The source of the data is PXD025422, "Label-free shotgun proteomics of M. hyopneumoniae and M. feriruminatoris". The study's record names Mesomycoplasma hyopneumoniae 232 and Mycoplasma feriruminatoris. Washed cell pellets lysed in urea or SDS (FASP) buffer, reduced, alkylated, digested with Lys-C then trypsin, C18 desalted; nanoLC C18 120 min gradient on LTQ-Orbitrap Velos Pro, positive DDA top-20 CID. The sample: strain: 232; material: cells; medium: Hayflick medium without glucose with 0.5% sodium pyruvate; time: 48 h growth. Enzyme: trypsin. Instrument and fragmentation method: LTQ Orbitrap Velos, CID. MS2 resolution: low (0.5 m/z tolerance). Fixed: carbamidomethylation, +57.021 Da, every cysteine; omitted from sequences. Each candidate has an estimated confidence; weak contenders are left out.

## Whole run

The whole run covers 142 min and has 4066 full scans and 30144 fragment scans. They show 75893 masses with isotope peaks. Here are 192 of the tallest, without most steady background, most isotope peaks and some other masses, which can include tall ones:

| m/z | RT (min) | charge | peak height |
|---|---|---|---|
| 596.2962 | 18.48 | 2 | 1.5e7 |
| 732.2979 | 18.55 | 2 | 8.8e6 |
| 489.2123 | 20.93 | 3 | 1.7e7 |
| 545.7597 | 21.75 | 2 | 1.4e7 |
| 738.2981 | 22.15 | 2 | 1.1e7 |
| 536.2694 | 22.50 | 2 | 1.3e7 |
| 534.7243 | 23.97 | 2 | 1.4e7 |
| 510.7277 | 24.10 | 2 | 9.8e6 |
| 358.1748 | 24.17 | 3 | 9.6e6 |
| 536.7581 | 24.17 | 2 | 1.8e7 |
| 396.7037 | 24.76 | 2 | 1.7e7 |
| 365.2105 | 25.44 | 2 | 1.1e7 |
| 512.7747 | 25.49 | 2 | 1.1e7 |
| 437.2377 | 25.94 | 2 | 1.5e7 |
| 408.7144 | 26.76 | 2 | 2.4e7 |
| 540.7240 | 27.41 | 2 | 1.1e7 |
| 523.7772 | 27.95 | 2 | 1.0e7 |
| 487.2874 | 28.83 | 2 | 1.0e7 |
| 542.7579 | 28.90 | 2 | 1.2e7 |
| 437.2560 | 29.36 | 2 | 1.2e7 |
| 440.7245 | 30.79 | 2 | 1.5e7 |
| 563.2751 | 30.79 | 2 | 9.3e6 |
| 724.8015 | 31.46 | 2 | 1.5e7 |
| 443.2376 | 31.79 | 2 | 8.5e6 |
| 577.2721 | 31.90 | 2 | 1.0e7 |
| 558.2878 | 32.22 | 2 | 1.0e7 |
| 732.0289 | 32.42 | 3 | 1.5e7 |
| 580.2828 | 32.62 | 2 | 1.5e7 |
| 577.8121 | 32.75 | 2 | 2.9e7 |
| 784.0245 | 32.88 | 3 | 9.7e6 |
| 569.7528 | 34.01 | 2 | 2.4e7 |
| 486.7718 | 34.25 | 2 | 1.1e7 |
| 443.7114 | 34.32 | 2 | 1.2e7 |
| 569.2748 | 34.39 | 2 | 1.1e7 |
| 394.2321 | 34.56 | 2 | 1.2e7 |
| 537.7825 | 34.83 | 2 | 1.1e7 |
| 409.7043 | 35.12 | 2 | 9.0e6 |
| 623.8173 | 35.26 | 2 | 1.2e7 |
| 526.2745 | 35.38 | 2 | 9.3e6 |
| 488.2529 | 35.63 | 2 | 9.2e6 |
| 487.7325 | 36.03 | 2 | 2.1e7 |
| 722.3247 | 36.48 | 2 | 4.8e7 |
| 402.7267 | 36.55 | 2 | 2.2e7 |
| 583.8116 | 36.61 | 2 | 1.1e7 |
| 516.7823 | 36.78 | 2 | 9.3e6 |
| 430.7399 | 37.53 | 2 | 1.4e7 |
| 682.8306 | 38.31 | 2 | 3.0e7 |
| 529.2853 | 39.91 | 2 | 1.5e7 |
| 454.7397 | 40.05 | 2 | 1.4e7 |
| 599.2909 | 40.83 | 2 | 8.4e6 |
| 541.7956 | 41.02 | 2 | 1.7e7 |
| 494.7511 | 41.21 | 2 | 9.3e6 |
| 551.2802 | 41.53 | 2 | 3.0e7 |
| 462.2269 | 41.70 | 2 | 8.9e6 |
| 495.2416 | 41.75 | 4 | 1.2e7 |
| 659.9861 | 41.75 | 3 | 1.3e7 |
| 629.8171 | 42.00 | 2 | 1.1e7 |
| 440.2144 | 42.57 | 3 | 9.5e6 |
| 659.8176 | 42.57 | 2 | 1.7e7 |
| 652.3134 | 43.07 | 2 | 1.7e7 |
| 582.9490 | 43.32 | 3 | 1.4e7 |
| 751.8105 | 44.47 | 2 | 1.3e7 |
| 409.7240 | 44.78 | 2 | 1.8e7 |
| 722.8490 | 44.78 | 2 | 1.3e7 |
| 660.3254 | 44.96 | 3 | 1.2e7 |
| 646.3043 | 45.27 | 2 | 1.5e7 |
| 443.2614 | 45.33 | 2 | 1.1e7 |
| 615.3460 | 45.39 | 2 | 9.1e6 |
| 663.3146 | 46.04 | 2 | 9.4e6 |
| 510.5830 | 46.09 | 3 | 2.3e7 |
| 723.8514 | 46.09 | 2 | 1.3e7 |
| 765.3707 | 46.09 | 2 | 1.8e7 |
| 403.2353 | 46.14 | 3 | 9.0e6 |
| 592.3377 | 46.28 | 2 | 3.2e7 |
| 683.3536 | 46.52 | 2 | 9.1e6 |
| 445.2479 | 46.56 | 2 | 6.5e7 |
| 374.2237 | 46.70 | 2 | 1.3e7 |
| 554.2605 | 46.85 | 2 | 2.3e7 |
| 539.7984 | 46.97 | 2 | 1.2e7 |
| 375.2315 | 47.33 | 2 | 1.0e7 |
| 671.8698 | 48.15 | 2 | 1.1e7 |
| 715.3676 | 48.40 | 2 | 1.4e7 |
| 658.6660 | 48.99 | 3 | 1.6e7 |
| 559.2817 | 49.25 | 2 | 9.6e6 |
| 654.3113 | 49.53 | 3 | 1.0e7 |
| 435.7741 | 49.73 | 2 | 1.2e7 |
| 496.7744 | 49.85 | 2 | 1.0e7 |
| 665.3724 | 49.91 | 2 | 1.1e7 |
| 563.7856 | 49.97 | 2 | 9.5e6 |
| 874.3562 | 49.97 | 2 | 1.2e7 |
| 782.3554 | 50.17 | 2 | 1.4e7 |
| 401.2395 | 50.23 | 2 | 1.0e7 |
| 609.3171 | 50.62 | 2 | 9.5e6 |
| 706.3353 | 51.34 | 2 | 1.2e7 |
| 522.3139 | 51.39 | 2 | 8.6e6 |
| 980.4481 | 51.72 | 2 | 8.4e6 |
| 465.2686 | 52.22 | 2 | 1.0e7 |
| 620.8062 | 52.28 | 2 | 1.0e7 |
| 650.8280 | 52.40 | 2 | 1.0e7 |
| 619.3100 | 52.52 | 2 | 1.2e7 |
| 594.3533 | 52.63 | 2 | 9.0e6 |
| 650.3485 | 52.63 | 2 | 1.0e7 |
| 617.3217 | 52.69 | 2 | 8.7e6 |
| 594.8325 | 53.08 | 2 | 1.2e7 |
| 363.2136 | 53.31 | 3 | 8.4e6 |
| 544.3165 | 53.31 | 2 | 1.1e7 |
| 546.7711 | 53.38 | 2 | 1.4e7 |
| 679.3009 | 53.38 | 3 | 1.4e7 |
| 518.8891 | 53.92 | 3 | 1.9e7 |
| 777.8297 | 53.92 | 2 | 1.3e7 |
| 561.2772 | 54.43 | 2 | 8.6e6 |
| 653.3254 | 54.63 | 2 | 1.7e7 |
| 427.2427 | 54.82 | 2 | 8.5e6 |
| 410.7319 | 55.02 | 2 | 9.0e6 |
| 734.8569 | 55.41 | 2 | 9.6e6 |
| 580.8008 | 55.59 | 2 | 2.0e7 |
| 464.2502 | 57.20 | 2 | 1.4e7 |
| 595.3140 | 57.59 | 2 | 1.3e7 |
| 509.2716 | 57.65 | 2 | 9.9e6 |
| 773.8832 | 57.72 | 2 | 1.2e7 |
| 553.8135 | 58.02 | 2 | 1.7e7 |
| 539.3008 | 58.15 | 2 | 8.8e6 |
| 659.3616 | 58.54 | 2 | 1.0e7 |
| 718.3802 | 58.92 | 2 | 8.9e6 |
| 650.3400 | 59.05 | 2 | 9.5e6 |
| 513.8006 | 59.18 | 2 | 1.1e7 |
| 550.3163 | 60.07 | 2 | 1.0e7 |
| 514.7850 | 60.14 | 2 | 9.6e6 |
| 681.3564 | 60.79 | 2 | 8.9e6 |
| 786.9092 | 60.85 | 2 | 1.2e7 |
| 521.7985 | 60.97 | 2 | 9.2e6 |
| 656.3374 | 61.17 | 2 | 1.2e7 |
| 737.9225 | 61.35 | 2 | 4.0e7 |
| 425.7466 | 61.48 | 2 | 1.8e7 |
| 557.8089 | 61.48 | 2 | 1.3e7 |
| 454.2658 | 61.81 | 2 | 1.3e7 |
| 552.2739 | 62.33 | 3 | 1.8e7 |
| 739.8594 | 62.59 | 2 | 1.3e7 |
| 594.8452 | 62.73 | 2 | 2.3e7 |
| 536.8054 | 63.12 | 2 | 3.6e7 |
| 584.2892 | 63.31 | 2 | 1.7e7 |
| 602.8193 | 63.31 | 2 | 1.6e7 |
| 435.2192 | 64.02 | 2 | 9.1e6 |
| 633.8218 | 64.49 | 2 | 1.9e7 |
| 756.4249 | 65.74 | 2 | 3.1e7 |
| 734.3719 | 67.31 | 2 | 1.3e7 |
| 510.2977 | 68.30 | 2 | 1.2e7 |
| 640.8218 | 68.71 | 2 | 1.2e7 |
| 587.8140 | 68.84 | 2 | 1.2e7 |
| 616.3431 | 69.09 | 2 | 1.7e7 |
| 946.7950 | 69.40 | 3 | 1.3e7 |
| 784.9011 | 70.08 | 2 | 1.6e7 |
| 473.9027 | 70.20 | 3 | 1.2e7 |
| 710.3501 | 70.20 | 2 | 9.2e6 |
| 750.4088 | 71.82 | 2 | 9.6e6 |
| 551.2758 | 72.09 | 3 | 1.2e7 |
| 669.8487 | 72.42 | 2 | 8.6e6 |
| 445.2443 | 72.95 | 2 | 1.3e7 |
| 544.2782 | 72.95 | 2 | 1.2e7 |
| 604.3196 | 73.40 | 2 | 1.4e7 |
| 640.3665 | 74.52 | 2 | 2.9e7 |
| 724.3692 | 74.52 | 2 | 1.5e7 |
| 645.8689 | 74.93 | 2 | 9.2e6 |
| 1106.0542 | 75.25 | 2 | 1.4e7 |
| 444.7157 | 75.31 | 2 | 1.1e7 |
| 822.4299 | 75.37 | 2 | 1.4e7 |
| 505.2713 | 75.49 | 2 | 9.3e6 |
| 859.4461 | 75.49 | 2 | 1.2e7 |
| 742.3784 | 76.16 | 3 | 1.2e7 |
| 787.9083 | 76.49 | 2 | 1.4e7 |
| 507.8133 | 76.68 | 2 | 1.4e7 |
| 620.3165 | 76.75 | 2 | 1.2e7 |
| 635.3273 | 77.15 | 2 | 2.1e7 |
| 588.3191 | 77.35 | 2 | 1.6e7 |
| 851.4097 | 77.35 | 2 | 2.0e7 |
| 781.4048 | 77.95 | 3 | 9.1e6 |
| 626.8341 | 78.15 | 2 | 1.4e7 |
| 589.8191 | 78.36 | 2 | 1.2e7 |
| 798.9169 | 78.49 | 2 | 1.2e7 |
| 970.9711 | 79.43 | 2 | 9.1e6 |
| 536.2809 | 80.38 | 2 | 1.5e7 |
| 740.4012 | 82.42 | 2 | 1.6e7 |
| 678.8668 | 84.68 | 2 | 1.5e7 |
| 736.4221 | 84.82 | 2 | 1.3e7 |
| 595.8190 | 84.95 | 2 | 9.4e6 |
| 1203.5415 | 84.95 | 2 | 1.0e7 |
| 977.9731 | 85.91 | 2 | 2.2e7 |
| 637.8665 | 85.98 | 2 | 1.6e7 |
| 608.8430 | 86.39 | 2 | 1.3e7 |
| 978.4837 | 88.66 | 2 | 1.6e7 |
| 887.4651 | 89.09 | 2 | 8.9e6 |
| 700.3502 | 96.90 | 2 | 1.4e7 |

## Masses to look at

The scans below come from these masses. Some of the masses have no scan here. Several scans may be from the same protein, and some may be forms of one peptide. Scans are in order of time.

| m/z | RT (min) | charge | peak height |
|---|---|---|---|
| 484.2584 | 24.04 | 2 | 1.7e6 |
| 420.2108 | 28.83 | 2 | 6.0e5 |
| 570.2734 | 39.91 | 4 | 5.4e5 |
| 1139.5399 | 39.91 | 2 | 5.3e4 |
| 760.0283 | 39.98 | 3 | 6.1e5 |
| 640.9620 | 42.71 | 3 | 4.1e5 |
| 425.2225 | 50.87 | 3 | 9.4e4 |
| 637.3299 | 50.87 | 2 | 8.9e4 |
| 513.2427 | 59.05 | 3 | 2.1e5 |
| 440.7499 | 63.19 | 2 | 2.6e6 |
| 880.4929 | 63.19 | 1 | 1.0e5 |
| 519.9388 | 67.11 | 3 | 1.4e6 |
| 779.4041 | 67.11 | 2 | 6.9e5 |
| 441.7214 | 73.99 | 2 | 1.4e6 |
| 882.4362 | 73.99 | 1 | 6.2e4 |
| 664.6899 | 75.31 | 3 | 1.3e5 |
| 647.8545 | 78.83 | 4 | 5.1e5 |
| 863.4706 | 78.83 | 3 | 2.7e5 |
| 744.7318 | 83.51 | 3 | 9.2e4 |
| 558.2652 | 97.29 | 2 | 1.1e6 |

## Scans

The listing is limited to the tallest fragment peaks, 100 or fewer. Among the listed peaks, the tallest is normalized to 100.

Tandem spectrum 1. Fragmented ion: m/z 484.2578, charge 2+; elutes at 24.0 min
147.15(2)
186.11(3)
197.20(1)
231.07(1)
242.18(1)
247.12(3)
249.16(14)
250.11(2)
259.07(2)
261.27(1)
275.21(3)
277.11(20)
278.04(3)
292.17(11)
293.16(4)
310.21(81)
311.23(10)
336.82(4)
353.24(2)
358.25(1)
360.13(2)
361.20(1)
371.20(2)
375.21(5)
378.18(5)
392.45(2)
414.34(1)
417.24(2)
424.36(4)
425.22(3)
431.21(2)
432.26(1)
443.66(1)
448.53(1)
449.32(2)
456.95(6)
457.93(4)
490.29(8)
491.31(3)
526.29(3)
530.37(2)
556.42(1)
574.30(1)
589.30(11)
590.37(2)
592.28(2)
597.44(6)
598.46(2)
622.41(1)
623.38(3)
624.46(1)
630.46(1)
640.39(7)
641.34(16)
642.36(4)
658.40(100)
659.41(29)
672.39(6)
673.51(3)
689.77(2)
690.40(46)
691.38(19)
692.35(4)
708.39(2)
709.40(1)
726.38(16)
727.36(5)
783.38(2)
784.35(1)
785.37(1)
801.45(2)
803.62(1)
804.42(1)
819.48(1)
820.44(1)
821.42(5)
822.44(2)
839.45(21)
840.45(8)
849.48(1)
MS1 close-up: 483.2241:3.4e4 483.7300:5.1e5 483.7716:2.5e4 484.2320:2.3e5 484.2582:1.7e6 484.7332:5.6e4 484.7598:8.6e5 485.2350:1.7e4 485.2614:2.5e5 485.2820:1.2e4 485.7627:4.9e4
Marked peaks:
y2 310.21
y5 597.44
y6 726.38
y7 839.45
b3 371.20
b6 658.40
y2-H2O 292.17
y6-H2O 708.39
b4-H2O 424.36
b6-H2O 640.39
b6-NH3 641.34
y5 isotope 598.46
b6-NH3 isotope 642.36
b6 isotope 659.41
y6-H2O isotope 709.40
y6 isotope 727.36
y7 isotope 840.45
Ranking:
* KLEATDYK (0.99)
Protein: Uncharacterized protein (mhp537, Q600B9, Mesomycoplasma hyopneumoniae)

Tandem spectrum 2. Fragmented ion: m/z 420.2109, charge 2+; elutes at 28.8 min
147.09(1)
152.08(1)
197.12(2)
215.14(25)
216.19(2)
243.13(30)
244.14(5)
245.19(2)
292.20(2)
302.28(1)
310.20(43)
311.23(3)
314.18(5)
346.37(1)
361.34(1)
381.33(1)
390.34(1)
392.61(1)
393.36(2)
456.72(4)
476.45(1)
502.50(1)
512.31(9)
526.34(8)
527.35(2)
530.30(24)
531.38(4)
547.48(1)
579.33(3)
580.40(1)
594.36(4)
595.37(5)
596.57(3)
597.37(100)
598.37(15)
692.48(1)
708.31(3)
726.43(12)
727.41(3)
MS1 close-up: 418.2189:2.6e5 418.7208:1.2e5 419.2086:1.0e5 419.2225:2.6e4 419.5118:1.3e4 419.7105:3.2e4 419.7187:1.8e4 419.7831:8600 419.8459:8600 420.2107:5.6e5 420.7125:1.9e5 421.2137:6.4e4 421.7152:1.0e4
Against scan 1, this peptide measures about 128.09 Da lighter. Recurring here: that scan's y2, y5 and y6. Shifted by that mass: that scan's b3 to 243.13 (b2 here), b6 to 530.30 (b5 here).
Marked peaks:
y2 310.20
y4 526.34
y5 597.37
y6 726.43
b2 243.13
b3 314.18
b5 530.30
y2-H2O 292.20
y5-H2O 579.33
y6-H2O 708.31
b5-H2O 512.31
a2 215.14
y4 isotope 527.35
b5 isotope 531.38
y5 isotope 598.37
y6 isotope 727.41
Ranking:
* LEATDYK (0.99)
Protein: Uncharacterized protein (mhp537, Q600B9, Mesomycoplasma hyopneumoniae)

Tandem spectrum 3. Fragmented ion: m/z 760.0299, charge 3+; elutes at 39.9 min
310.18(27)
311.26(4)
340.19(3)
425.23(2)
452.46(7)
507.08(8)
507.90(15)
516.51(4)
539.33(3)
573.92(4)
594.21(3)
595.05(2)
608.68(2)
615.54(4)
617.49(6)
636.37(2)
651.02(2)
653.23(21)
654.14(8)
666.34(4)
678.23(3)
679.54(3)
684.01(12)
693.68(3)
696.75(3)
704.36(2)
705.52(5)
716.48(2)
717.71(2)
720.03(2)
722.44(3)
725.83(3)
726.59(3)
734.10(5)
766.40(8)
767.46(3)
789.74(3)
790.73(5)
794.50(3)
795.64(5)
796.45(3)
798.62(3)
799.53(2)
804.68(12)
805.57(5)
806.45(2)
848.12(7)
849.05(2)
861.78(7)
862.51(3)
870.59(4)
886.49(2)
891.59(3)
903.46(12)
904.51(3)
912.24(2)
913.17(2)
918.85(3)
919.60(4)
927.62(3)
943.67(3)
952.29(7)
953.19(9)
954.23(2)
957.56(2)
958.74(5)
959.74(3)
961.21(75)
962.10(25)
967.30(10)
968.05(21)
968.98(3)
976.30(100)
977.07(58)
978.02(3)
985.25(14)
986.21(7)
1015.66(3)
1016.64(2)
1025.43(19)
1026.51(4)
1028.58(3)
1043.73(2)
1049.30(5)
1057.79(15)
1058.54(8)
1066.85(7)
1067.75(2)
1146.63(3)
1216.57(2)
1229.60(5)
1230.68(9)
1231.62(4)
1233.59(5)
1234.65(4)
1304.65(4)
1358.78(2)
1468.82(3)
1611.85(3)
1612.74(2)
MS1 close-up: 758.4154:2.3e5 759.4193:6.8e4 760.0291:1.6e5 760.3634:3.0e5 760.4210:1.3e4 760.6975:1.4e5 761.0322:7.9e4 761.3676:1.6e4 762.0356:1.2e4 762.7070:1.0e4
Marked peaks:
y2 310.18
y3 425.23
y4 539.33
y5 653.23
y6 766.40
y7 903.46
y9 1146.63
y9 2+ 573.92
y10 1233.59
y10 2+ 617.49
y11 1304.65
y14 2+ 848.12
y16 2+ 961.21
y17 2+ 1025.43
y17 3+ 684.01
b15 2+ 870.59
b16 2+ 927.62
b17 2+ 985.25
b3-H2O 340.19
b14-H2O 2+ 804.68
b17-H2O 2+ 976.30
y5 isotope 654.14
y6 isotope 767.46
y7 isotope 904.51
y10 isotope 1234.65
Ranking:
* QTKPEVQYASDQHINNDYK (0.99)
Protein: Uncharacterized protein (mhp537, Q600B9, Mesomycoplasma hyopneumoniae)

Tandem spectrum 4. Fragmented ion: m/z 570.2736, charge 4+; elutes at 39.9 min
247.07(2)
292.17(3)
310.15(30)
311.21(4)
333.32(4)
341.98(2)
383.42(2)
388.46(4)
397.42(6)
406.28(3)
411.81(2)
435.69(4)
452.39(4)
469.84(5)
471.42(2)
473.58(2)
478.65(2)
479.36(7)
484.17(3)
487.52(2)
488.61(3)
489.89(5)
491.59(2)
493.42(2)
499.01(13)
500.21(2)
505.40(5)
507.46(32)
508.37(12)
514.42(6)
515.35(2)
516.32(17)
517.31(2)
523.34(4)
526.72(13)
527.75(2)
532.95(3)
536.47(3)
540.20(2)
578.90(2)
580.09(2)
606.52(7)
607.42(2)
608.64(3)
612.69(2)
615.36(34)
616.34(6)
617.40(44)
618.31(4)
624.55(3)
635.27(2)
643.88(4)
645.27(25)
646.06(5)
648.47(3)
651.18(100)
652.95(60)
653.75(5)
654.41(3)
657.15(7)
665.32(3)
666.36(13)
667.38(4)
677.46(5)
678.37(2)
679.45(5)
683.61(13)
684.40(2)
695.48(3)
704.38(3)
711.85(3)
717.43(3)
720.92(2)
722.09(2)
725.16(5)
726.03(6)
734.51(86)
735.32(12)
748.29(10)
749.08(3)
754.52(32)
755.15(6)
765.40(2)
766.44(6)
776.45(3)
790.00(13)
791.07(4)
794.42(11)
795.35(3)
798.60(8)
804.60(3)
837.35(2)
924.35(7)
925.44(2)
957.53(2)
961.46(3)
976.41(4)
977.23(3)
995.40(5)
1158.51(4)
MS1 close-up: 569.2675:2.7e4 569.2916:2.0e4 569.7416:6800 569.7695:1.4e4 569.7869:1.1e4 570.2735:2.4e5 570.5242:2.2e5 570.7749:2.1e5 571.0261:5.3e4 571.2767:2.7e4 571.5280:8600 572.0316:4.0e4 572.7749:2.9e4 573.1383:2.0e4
The same neutral mass as scan 3, at another charge and at about the same time. Shared peaks include that scan's y2, y6 and y10 2+.
Marked peaks:
y2 310.15
y6 766.44
y8 2+ 516.32
y10 2+ 617.40
y11 2+ 652.95
y12 2+ 734.51
y13-H2O 3+ 526.72
b6-NH3 666.36
b7-NH3 794.42
b11-H2O 2+ 615.36
b13-H2O 3+ 499.01
y17 3+ or b6 683.61
b6-NH3 isotope 667.38
b7-NH3 isotope 795.35
Ranking:
* QTKPEVQYASDQHINNDYK (0.99)
Protein: Uncharacterized protein (mhp537, Q600B9, Mesomycoplasma hyopneumoniae)

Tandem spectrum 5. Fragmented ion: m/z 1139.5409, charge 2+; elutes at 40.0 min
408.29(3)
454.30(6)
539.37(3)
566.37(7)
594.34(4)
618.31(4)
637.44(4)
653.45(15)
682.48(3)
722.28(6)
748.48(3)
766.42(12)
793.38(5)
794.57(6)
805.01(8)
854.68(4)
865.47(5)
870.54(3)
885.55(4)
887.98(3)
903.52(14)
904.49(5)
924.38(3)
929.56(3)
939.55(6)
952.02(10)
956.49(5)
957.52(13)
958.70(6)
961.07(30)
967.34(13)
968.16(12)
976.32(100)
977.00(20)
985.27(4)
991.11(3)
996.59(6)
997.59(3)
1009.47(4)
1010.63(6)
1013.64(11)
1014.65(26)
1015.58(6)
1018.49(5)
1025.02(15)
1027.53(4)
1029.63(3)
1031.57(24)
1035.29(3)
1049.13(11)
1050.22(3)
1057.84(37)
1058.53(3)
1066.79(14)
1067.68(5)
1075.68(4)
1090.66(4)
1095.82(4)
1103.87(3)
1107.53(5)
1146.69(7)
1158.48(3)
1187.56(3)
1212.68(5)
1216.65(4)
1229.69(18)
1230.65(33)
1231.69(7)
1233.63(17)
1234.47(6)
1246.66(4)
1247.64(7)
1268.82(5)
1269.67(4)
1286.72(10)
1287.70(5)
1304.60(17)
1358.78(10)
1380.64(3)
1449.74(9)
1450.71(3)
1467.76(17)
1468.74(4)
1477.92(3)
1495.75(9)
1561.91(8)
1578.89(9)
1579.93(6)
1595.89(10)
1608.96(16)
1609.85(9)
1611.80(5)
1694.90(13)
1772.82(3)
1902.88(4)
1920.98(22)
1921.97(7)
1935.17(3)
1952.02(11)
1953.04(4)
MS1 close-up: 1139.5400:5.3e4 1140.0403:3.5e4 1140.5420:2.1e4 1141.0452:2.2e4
The same neutral mass as scan 3, in a different charge state and at about the same time. Shared peaks include that scan's y5, y6, y7, y9, y10, y11, y16 2+ and y17 2+.
Marked peaks:
y4 539.37
y5 653.45
y6 766.42
y7 903.52
y8 1031.57
y9 1146.69
y10 1233.63
y11 1304.60
y12 1467.76
y13 1595.89
y14 1694.90
y16 1920.98
y16 2+ 961.07
y17 2+ 1025.02
y18 2+ 1075.68
b11 1247.64
y3-NH3 408.29
y6-H2O 748.48
y7-H2O 885.55
y8-H2O 1013.64
y10-NH3 1216.65
y11-H2O 1286.72
y12-H2O 1449.74
y16-H2O 1902.88
y16-H2O 2+ 952.02
b5-H2O 566.37
b7-NH3 794.57
b8-H2O 956.49
b8-NH3 957.52
b9-H2O 1027.53
b11-H2O 1229.69
b11-NH3 1230.65
b12-NH3 1358.78
b13-NH3 1495.75
b17-NH3 1952.02
b17-H2O 2+ 976.32
b18-H2O 2+ 1057.84
b18 2+ or y18-H2O 2+ 1066.79
y7 isotope 904.49
b8-NH3 isotope 958.70
b11-NH3 isotope 1231.69
y10 isotope 1234.47
y12 isotope 1468.74
y16 isotope 1921.97
b17-NH3 isotope 1953.04
Ranking:
* QTKPEVQYASDQHINNDYK (0.99)
Protein: Uncharacterized protein (mhp537, Q600B9, Mesomycoplasma hyopneumoniae)

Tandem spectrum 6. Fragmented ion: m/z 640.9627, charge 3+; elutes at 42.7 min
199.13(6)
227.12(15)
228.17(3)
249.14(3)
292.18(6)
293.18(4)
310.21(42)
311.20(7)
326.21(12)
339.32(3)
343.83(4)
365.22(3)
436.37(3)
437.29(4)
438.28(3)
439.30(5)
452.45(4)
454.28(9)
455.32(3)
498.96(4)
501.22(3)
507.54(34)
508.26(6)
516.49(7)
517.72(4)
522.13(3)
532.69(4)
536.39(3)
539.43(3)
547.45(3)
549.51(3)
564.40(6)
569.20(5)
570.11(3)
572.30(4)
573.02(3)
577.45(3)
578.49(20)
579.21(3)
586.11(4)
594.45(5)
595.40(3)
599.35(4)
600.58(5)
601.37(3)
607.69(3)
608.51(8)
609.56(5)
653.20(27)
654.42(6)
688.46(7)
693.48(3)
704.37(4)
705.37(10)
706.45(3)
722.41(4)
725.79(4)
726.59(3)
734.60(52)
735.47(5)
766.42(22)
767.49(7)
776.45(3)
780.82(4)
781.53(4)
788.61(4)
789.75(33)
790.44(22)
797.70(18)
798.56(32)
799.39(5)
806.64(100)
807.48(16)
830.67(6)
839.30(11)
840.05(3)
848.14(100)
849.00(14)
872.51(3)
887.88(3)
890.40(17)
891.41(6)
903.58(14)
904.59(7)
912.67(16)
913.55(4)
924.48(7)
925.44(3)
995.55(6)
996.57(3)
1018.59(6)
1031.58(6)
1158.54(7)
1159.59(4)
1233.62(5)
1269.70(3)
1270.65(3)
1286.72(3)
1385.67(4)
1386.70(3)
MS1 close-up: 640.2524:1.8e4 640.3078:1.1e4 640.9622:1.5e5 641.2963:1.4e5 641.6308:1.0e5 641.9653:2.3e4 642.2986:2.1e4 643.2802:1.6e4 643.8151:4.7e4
Relative to scan 4, the neutral mass is about 357.20 Da lighter. Shared peaks include that scan's y2, y6 and y12 2+.
Marked peaks:
y2 310.21
y4 539.43
y6 766.42
y8 1031.58
y10 1233.62
y12 2+ 734.60
y13 2+ 798.56
y14 2+ 848.14
y15 2+ 912.67
b2 227.12
b3 326.21
b4 454.28
b6 688.46
b8 890.40
b9 1018.59
b10 2+ 578.49
b14 2+ 806.64
b15 2+ 887.88
y2-H2O 292.18
b5-H2O 599.35
a2 199.13
y5 or y11 2+ 653.20
y14-H2O 2+ or y14-NH3 2+ 839.30
y7 or y15-H2O 2+ 903.58
b4 isotope 455.32
y6 isotope 767.49
b8 isotope 891.41
Ranking:
* PEVQYASDQHINNDYK (0.99)
Protein: Uncharacterized protein (mhp537, Q600B9, Mesomycoplasma hyopneumoniae)

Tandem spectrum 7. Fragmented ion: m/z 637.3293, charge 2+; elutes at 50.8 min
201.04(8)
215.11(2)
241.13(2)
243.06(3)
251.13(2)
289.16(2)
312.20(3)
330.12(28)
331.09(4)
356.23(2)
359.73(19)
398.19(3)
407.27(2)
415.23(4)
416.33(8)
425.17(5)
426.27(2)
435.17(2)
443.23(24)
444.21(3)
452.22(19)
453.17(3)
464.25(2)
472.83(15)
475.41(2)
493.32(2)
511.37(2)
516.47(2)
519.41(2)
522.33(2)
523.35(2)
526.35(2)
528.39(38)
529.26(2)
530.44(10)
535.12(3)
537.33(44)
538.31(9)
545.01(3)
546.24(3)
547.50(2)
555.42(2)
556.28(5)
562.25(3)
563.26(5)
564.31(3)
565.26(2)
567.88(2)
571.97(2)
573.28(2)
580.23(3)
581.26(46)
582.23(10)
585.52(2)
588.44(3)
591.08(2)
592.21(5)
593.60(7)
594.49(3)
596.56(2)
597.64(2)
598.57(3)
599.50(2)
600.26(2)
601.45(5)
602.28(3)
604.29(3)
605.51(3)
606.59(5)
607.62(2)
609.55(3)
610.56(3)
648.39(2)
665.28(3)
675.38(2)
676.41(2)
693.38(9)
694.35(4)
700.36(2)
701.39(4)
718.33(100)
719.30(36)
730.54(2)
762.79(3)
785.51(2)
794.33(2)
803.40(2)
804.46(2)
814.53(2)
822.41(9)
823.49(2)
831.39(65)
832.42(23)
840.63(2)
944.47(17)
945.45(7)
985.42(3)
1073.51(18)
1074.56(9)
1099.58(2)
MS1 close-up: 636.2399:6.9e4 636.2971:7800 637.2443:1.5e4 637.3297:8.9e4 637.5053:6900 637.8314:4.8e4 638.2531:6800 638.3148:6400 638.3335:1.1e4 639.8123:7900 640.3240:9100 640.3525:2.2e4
Marked peaks:
y3 452.22
y4 581.26
y5 718.33
y5 2+ 359.73
y6 831.39
y6 2+ 416.33
y7 944.47
y7 2+ 472.83
y8 1073.51
y8 2+ 537.33
b2 201.04
b3 330.12
b4 443.23
b5 556.28
b6 693.38
b7 822.41
b8 985.42
b9 1099.58
y4-H2O 563.26
b3-H2O 312.20
b4-H2O 425.17
b6-H2O 675.38
a4 415.23
y8-H2O 2+ or a5 528.39
b4-H2O isotope 426.27
b4 isotope 444.21
y3 isotope 453.17
y4 isotope 582.23
b6 isotope 694.35
y5 isotope 719.30
b7 isotope 823.49
y6 isotope 832.42
y7 isotope 945.45
y8 isotope 1074.56
Ranking:
* SIEIIHEYNR (0.99)
Protein: Uncharacterized protein (mhp537, Q600B9, Mesomycoplasma hyopneumoniae)

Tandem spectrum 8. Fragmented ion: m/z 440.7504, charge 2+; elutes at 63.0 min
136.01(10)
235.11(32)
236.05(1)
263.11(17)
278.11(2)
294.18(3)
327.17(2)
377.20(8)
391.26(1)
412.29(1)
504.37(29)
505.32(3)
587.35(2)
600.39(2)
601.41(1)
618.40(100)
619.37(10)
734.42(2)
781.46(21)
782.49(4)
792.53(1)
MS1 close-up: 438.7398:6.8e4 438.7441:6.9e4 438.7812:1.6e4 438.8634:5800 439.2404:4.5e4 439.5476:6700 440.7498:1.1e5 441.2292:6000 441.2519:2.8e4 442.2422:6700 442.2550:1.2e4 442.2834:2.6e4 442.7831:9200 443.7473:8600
Marked peaks:
y2 294.18
y4 504.37
y5 618.40
y6 781.46
b2 263.11
b3 377.20
b5 587.35
b6 734.42
a2 235.11
imm. Y 136.01
y4 isotope 505.32
y5 isotope 619.37
y6 isotope 782.49
Ranking:
* VYNPLFK (0.99)
Protein: Uncharacterized protein (mhp537, Q600B9, Mesomycoplasma hyopneumoniae)

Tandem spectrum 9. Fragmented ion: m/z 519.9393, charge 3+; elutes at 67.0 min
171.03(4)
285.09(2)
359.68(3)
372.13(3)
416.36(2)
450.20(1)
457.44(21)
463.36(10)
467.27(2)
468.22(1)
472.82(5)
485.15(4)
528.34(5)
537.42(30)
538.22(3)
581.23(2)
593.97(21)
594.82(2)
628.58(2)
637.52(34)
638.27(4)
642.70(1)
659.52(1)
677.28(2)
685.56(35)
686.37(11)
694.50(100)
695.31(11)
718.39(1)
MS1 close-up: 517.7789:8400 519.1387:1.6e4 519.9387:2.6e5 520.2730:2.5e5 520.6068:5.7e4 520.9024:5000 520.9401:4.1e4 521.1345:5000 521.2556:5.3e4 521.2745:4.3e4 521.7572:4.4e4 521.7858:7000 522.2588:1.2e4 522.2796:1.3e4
Compared with scan 7, this peptide measures about 284.15 Da heavier. Recurring here: that scan's y4, y5 2+, y7 2+ and y8 2+. Shifted by that mass: scan 7's b2 to 485.15 (b5 here).
Marked peaks:
y4 581.23
y5 2+ 359.68
y7 2+ 472.82
y8 2+ 537.42
y9 2+ 593.97
y10 2+ 637.52
y11 2+ 694.50
y11 3+ 463.36
b2 171.03
b3 285.09
b4 372.13
b5 485.15
y8-H2O 2+ 528.34
y11-H2O 2+ 685.56
Ranking:
* GLNSIEIIHEYNR (0.99)
Protein: Uncharacterized protein (mhp537, Q600B9, Mesomycoplasma hyopneumoniae)

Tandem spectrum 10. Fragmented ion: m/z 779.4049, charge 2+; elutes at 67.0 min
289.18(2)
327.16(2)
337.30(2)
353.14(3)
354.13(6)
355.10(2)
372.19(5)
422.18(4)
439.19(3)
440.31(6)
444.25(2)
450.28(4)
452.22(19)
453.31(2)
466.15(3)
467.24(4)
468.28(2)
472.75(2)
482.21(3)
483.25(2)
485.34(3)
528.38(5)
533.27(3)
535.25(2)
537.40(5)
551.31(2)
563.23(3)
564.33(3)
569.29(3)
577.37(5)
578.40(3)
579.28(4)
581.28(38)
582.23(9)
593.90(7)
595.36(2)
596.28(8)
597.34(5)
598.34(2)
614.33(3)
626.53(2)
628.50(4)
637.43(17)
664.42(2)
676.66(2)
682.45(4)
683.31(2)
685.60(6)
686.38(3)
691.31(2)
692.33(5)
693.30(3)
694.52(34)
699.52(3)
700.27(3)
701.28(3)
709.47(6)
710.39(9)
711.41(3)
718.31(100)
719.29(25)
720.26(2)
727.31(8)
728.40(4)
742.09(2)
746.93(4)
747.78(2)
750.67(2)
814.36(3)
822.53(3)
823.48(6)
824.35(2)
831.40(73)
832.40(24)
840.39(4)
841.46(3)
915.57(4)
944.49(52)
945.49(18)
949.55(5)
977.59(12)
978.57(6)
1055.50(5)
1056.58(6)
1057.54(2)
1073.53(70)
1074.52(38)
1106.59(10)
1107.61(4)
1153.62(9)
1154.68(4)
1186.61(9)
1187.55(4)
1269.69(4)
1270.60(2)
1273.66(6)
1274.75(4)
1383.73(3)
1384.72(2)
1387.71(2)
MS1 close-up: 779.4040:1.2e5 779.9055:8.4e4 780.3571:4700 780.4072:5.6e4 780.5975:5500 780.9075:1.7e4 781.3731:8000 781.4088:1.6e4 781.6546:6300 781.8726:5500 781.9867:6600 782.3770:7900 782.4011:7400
Same neutral mass as scan 9, at another charge and at about the same time. Shared peaks include scan 9's b4, b5, y4, y7 2+, y10 2+ and y11 2+.
Marked peaks:
y2 289.18
y3 452.22
y4 581.28
y5 718.31
y6 831.40
y7 944.49
y7 2+ 472.75
y8 1073.53
y9 1186.61
y10 1273.66
y10 2+ 637.43
y11 1387.71
y11 2+ 694.52
b4 372.19
b5 485.34
b6 614.33
b7 727.31
b8 840.39
b9 977.59
b10 1106.59
b11 1269.69
b12 1383.73
y4-H2O 563.23
y5-H2O 700.27
y6-NH3 814.36
y8-H2O 1055.50
y8-NH3 1056.58
b4-H2O 354.13
b5-H2O 467.24
b6-H2O 596.28
b7-H2O 709.47
b7-NH3 710.39
b8-H2O 822.53
b8-NH3 823.48
a9 949.55
y3 isotope 453.31
y4 isotope 582.23
b7-NH3 isotope 711.41
y5 isotope 719.29
b7 isotope 728.40
b8-NH3 isotope 824.35
y6 isotope 832.40
y7 isotope 945.49
b9 isotope 978.57
y8-NH3 isotope 1057.54
y8 isotope 1074.52
b10 isotope 1107.61
y9 isotope 1187.55
b11 isotope 1270.60
y10 isotope 1274.75
b12 isotope 1384.72
Ranking:
* GLNSIEIIHEYNR (0.99)
Protein: Uncharacterized protein (mhp537, Q600B9, Mesomycoplasma hyopneumoniae)

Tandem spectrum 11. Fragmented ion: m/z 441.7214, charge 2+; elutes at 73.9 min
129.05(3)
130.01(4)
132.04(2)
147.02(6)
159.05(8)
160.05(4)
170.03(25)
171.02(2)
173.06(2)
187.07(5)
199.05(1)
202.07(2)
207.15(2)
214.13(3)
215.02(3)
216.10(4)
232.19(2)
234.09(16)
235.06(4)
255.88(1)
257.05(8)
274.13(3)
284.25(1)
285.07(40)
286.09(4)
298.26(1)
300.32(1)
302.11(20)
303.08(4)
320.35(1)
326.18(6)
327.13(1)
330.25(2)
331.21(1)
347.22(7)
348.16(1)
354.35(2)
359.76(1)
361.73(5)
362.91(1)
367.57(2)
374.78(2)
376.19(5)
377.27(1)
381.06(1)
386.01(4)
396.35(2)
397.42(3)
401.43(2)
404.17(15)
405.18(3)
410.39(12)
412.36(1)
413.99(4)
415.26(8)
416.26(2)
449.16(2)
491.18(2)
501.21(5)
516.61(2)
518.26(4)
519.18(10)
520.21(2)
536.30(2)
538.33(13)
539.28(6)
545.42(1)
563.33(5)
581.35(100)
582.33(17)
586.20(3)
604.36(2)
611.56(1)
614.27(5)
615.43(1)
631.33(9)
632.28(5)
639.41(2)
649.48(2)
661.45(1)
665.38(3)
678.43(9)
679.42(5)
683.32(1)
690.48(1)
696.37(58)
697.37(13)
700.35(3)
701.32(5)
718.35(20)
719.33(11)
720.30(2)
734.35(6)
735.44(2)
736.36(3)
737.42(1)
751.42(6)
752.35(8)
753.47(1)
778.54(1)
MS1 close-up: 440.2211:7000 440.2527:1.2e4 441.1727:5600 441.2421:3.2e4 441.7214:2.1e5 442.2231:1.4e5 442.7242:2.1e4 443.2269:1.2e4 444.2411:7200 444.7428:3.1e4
Marked peaks:
y1 147.02
y2 234.09
y3 347.22
y5 581.35
y6 696.37
b2 302.11
b3 449.16
b4 536.30
b6 736.36
y2-H2O 216.10
y5-H2O 563.33
y6-H2O 678.43
b4-H2O 518.26
b5-H2O 631.33
b6-H2O 718.35
a2 274.13
y5 isotope 582.33
y6 isotope 697.37
b6-H2O isotope 719.33
b6 isotope 737.42
Ranking:
* WDFSLSK (0.99)
Protein: Uncharacterized protein (mhp537, Q600B9, Mesomycoplasma hyopneumoniae)

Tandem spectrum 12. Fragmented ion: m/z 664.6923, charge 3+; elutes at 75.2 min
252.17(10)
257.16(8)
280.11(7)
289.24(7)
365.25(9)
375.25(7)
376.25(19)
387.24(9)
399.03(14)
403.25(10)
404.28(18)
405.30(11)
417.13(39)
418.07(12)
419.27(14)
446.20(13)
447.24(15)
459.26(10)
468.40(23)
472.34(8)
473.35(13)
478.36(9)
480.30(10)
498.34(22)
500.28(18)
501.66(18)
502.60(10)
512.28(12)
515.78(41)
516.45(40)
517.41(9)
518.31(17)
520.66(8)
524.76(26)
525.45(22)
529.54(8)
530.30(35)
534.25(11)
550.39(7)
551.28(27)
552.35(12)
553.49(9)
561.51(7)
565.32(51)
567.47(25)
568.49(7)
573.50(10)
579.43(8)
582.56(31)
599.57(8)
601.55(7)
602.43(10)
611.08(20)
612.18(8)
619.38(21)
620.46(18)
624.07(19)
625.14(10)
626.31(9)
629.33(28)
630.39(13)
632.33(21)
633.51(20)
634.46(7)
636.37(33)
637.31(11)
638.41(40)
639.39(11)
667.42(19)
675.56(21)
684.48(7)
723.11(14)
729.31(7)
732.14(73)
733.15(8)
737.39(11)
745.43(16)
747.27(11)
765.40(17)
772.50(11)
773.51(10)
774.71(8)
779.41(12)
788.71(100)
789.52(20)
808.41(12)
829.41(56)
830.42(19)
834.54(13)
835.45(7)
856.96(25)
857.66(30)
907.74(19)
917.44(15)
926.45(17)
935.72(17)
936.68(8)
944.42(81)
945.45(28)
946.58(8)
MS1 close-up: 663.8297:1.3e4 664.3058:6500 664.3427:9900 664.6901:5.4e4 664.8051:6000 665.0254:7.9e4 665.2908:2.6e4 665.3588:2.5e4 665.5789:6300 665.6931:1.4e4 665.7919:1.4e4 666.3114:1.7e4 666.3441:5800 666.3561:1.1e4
Marked peaks:
y2 280.11
y3 417.13
y4 530.30
y7 829.41
y8 944.42
y9 2+ 529.54
b5 567.47
b8 834.54
b9 2+ 468.40
b11 2+ 582.56
b12 2+ 611.08
b13 2+ 675.56
b14 2+ 732.14
b15 2+ 788.71
b16 2+ 856.96
b17 2+ 907.74
y4-H2O 512.28
y8-H2O 926.45
b5-NH3 550.39
a6 638.41
y3 isotope 418.07
b5 isotope 568.49
y7 isotope 830.42
b8 isotope 835.45
y8 isotope 945.45
Ranking:
* LSRPLVPATIDGEIIHTC (0.99)
Protein: Uncharacterized protein (mhp537, Q600B9, Mesomycoplasma hyopneumoniae)

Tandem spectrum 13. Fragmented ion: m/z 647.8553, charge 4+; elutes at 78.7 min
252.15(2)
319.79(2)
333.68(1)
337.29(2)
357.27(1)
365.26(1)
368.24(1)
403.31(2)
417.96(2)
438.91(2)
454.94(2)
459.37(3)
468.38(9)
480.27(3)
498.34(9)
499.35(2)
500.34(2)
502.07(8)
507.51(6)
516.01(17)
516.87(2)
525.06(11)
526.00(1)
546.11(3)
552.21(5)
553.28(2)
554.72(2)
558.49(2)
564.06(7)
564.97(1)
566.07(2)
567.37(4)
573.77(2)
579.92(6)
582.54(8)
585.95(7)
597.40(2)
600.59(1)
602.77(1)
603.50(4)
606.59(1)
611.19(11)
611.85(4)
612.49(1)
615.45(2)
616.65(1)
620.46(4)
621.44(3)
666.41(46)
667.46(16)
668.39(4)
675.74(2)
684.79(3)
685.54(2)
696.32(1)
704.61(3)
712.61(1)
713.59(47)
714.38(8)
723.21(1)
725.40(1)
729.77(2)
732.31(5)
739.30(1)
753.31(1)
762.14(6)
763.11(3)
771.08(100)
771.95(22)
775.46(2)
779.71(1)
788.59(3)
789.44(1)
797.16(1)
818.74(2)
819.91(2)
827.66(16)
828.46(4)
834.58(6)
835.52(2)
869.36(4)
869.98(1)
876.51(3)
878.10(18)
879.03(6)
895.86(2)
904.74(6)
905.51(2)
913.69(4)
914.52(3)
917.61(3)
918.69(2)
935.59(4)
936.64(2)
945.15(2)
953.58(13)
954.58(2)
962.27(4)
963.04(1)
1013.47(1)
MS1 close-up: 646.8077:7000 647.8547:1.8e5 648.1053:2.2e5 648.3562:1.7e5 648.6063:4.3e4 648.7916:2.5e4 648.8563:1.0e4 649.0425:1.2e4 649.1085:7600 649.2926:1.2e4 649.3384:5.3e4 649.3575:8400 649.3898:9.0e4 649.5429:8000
Against scan 12, this peptide measures about 596.34 Da heavier. Shared peaks include that scan's b5, b8, b9 2+, b11 2+, b12 2+ and b15 2+. Shifted by that mass, divided by the ion's charge: that scan's y2 to 876.51 (y7 here), y9 2+ to 827.66 (y14 2+ here).
Marked peaks:
y4 502.07
y7 876.51
y11 2+ 684.79
y12 2+ 713.59
y13 2+ 771.08
y14 2+ 827.66
y15 2+ 878.10
y16 2+ 913.69
b5 567.37
b6 666.41
b8 834.58
b9 935.59
b9 2+ 468.38
b10 2+ 525.06
b11 2+ 582.54
b12 2+ 611.19
b15 2+ 788.59
b9-H2O 917.61
b10-H2O 2+ 516.01
b6 isotope 667.46
b8 isotope 835.52
b9-H2O isotope 918.69
b9 isotope 936.64
Ranking:
* LSRPLVPATIDGEIIHTCLVNNR (0.99)
Protein: Uncharacterized protein (mhp537, Q600B9, Mesomycoplasma hyopneumoniae)

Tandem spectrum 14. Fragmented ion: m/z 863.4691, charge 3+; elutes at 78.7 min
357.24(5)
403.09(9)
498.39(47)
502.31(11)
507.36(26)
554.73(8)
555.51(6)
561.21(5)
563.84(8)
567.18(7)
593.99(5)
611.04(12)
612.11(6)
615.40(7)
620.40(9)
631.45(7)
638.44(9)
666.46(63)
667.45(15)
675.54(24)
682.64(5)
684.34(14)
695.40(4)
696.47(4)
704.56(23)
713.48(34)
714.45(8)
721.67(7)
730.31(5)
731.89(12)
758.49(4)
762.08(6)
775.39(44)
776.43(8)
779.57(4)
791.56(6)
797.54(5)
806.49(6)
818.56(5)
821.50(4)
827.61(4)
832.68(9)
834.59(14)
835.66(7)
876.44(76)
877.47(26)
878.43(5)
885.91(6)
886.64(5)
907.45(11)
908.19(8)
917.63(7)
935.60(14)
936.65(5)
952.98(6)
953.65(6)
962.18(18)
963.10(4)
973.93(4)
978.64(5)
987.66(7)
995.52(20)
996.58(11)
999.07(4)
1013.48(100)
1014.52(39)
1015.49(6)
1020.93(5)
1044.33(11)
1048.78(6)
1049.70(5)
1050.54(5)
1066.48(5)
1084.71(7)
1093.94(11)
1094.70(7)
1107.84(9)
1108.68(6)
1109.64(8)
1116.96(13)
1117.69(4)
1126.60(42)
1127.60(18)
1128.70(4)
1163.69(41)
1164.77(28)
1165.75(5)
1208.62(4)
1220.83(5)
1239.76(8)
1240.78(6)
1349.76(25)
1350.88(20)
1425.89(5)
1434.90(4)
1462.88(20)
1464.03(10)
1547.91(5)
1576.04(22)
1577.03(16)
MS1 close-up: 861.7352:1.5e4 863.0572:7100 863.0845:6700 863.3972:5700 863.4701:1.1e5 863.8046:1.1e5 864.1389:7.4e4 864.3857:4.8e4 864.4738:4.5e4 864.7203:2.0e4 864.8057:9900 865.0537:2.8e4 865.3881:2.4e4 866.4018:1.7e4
Same neutral mass as scan 13, in a different charge state and at about the same time. The peaks in common include that scan's b6, b8, b9, b12 2+, y4, y7, y12 2+ and y14 2+.
Marked peaks:
y3 403.09
y4 502.31
y5 615.40
y6 775.39
y7 876.44
y8 1013.48
y8 2+ 507.36
y9 1126.60
y9 2+ 563.84
y10 1239.76
y10 2+ 620.40
y12 1425.89
y12 2+ 713.48
y14 2+ 827.61
y17 2+ 962.18
y20 2+ 1116.96
b3 357.24
b6 666.46
b8 834.59
b9 935.60
b10 1048.78
b11 1163.69
b12 1220.83
b12 2+ 611.04
b13 1349.76
b13 2+ 675.54
b14 1462.88
b14 2+ 731.89
b15 1576.04
b17 2+ 907.45
b18 2+ 987.66
b19 2+ 1044.33
b20 2+ 1093.94
y8-H2O 995.52
y12-H2O 2+ 704.56
y20-H2O 2+ 1107.84
b9-H2O 917.63
a6 638.44
b6 isotope 667.45
y6 isotope 776.43
b8 isotope 835.66
y7 isotope 877.47
b9 isotope 936.65
y8-H2O isotope 996.58
y8 isotope 1014.52
b10 isotope 1049.70
y9 isotope 1127.60
b11 isotope 1164.77
y10 isotope 1240.78
b13 isotope 1350.88
b14 isotope 1464.03
b15 isotope 1577.03
Ranking:
* LSRPLVPATIDGEIIHTCLVNNR (0.99)
Protein: Uncharacterized protein (mhp537, Q600B9, Mesomycoplasma hyopneumoniae)

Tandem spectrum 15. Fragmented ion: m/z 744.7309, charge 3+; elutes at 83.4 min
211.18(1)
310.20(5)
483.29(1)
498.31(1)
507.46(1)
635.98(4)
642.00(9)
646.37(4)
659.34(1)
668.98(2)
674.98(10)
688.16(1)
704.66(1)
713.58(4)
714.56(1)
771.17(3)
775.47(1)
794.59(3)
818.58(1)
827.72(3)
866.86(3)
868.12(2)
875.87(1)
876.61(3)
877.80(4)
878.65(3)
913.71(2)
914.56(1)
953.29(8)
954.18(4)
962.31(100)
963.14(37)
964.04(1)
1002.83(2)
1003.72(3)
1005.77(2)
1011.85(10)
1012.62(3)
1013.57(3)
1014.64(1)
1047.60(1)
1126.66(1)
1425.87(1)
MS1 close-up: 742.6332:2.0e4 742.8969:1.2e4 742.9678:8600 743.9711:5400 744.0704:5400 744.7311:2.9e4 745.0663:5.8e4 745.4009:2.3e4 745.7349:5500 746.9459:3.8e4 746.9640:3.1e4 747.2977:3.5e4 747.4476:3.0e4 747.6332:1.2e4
Against scan 14, this peptide measures about 356.21 Da lighter. Recurring here: that scan's y7, y12, y12 2+, y14 2+ and y17 2+. Moved by the same mass: that scan's b6 to 310.20 (b3 here).
Marked peaks:
y7 876.61
y12 1425.87
y12 2+ 713.58
y13 2+ 771.17
y14 2+ 827.72
y16 2+ 913.71
y17 2+ 962.31
y17 3+ 642.00
y18 2+ 1011.85
y18 3+ 674.98
b3 310.20
y17-H2O 2+ 953.29
Ranking:
* PLVPATIDGEIIHTCLVNNR (0.99)
Protein: Uncharacterized protein (mhp537, Q600B9, Mesomycoplasma hyopneumoniae)

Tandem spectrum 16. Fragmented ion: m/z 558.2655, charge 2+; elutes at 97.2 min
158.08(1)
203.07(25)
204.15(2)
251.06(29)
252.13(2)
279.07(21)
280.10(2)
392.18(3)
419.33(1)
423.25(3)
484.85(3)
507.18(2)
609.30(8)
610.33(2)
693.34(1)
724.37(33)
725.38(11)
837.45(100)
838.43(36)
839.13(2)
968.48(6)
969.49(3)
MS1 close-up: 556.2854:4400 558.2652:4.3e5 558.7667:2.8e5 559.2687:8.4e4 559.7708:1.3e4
Marked peaks:
y3 423.25
y4 609.30
y5 724.37
y6 837.45
y7 968.48
y7 2+ 484.85
b2 279.07
b3 392.18
b4 507.18
b5 693.34
a2 251.06
y4 isotope 610.33
y5 isotope 725.38
y6 isotope 838.43
Ranking:
* FMIDWFEK (0.99)
Protein: Uncharacterized protein (mhp537, Q600B9, Mesomycoplasma hyopneumoniae)

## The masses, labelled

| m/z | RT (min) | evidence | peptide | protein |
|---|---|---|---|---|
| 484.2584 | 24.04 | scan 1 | KLEATDYK | mhp537 |
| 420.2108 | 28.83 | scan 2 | LEATDYK | mhp537 |
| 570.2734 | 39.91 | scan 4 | QTKPEVQYASDQHINNDYK | mhp537 |
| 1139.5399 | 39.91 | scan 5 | QTKPEVQYASDQHINNDYK | mhp537 |
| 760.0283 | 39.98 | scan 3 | QTKPEVQYASDQHINNDYK | mhp537 |
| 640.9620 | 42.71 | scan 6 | PEVQYASDQHINNDYK | mhp537 |
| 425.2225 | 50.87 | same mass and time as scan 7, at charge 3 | SIEIIHEYNR | mhp537 |
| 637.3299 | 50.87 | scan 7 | SIEIIHEYNR | mhp537 |
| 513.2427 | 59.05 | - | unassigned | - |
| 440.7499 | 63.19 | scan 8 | VYNPLFK | mhp537 |
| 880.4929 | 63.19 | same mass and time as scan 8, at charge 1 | VYNPLFK | mhp537 |
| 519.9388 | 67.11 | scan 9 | GLNSIEIIHEYNR | mhp537 |
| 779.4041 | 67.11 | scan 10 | GLNSIEIIHEYNR | mhp537 |
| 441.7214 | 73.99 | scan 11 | WDFSLSK | mhp537 |
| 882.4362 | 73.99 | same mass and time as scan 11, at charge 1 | WDFSLSK | mhp537 |
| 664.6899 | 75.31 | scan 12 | LSRPLVPATIDGEIIHTC | mhp537 |
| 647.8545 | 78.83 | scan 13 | LSRPLVPATIDGEIIHTCLVNNR | mhp537 |
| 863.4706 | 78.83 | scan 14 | LSRPLVPATIDGEIIHTCLVNNR | mhp537 |
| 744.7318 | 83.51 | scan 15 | PLVPATIDGEIIHTCLVNNR | mhp537 |
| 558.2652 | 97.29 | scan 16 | FMIDWFEK | mhp537 |

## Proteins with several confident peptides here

- Scans 1, 2, 3, 4, 5, 6, 7, 8, 9, 10, 11, 12, 13, 14, 15 and 16: 12 peptides of Uncharacterized protein (mhp537, Q600B9, Mesomycoplasma hyopneumoniae). These scans cover residues 151-169, 213-219, 230-265 and 270-292 of its 382 residues.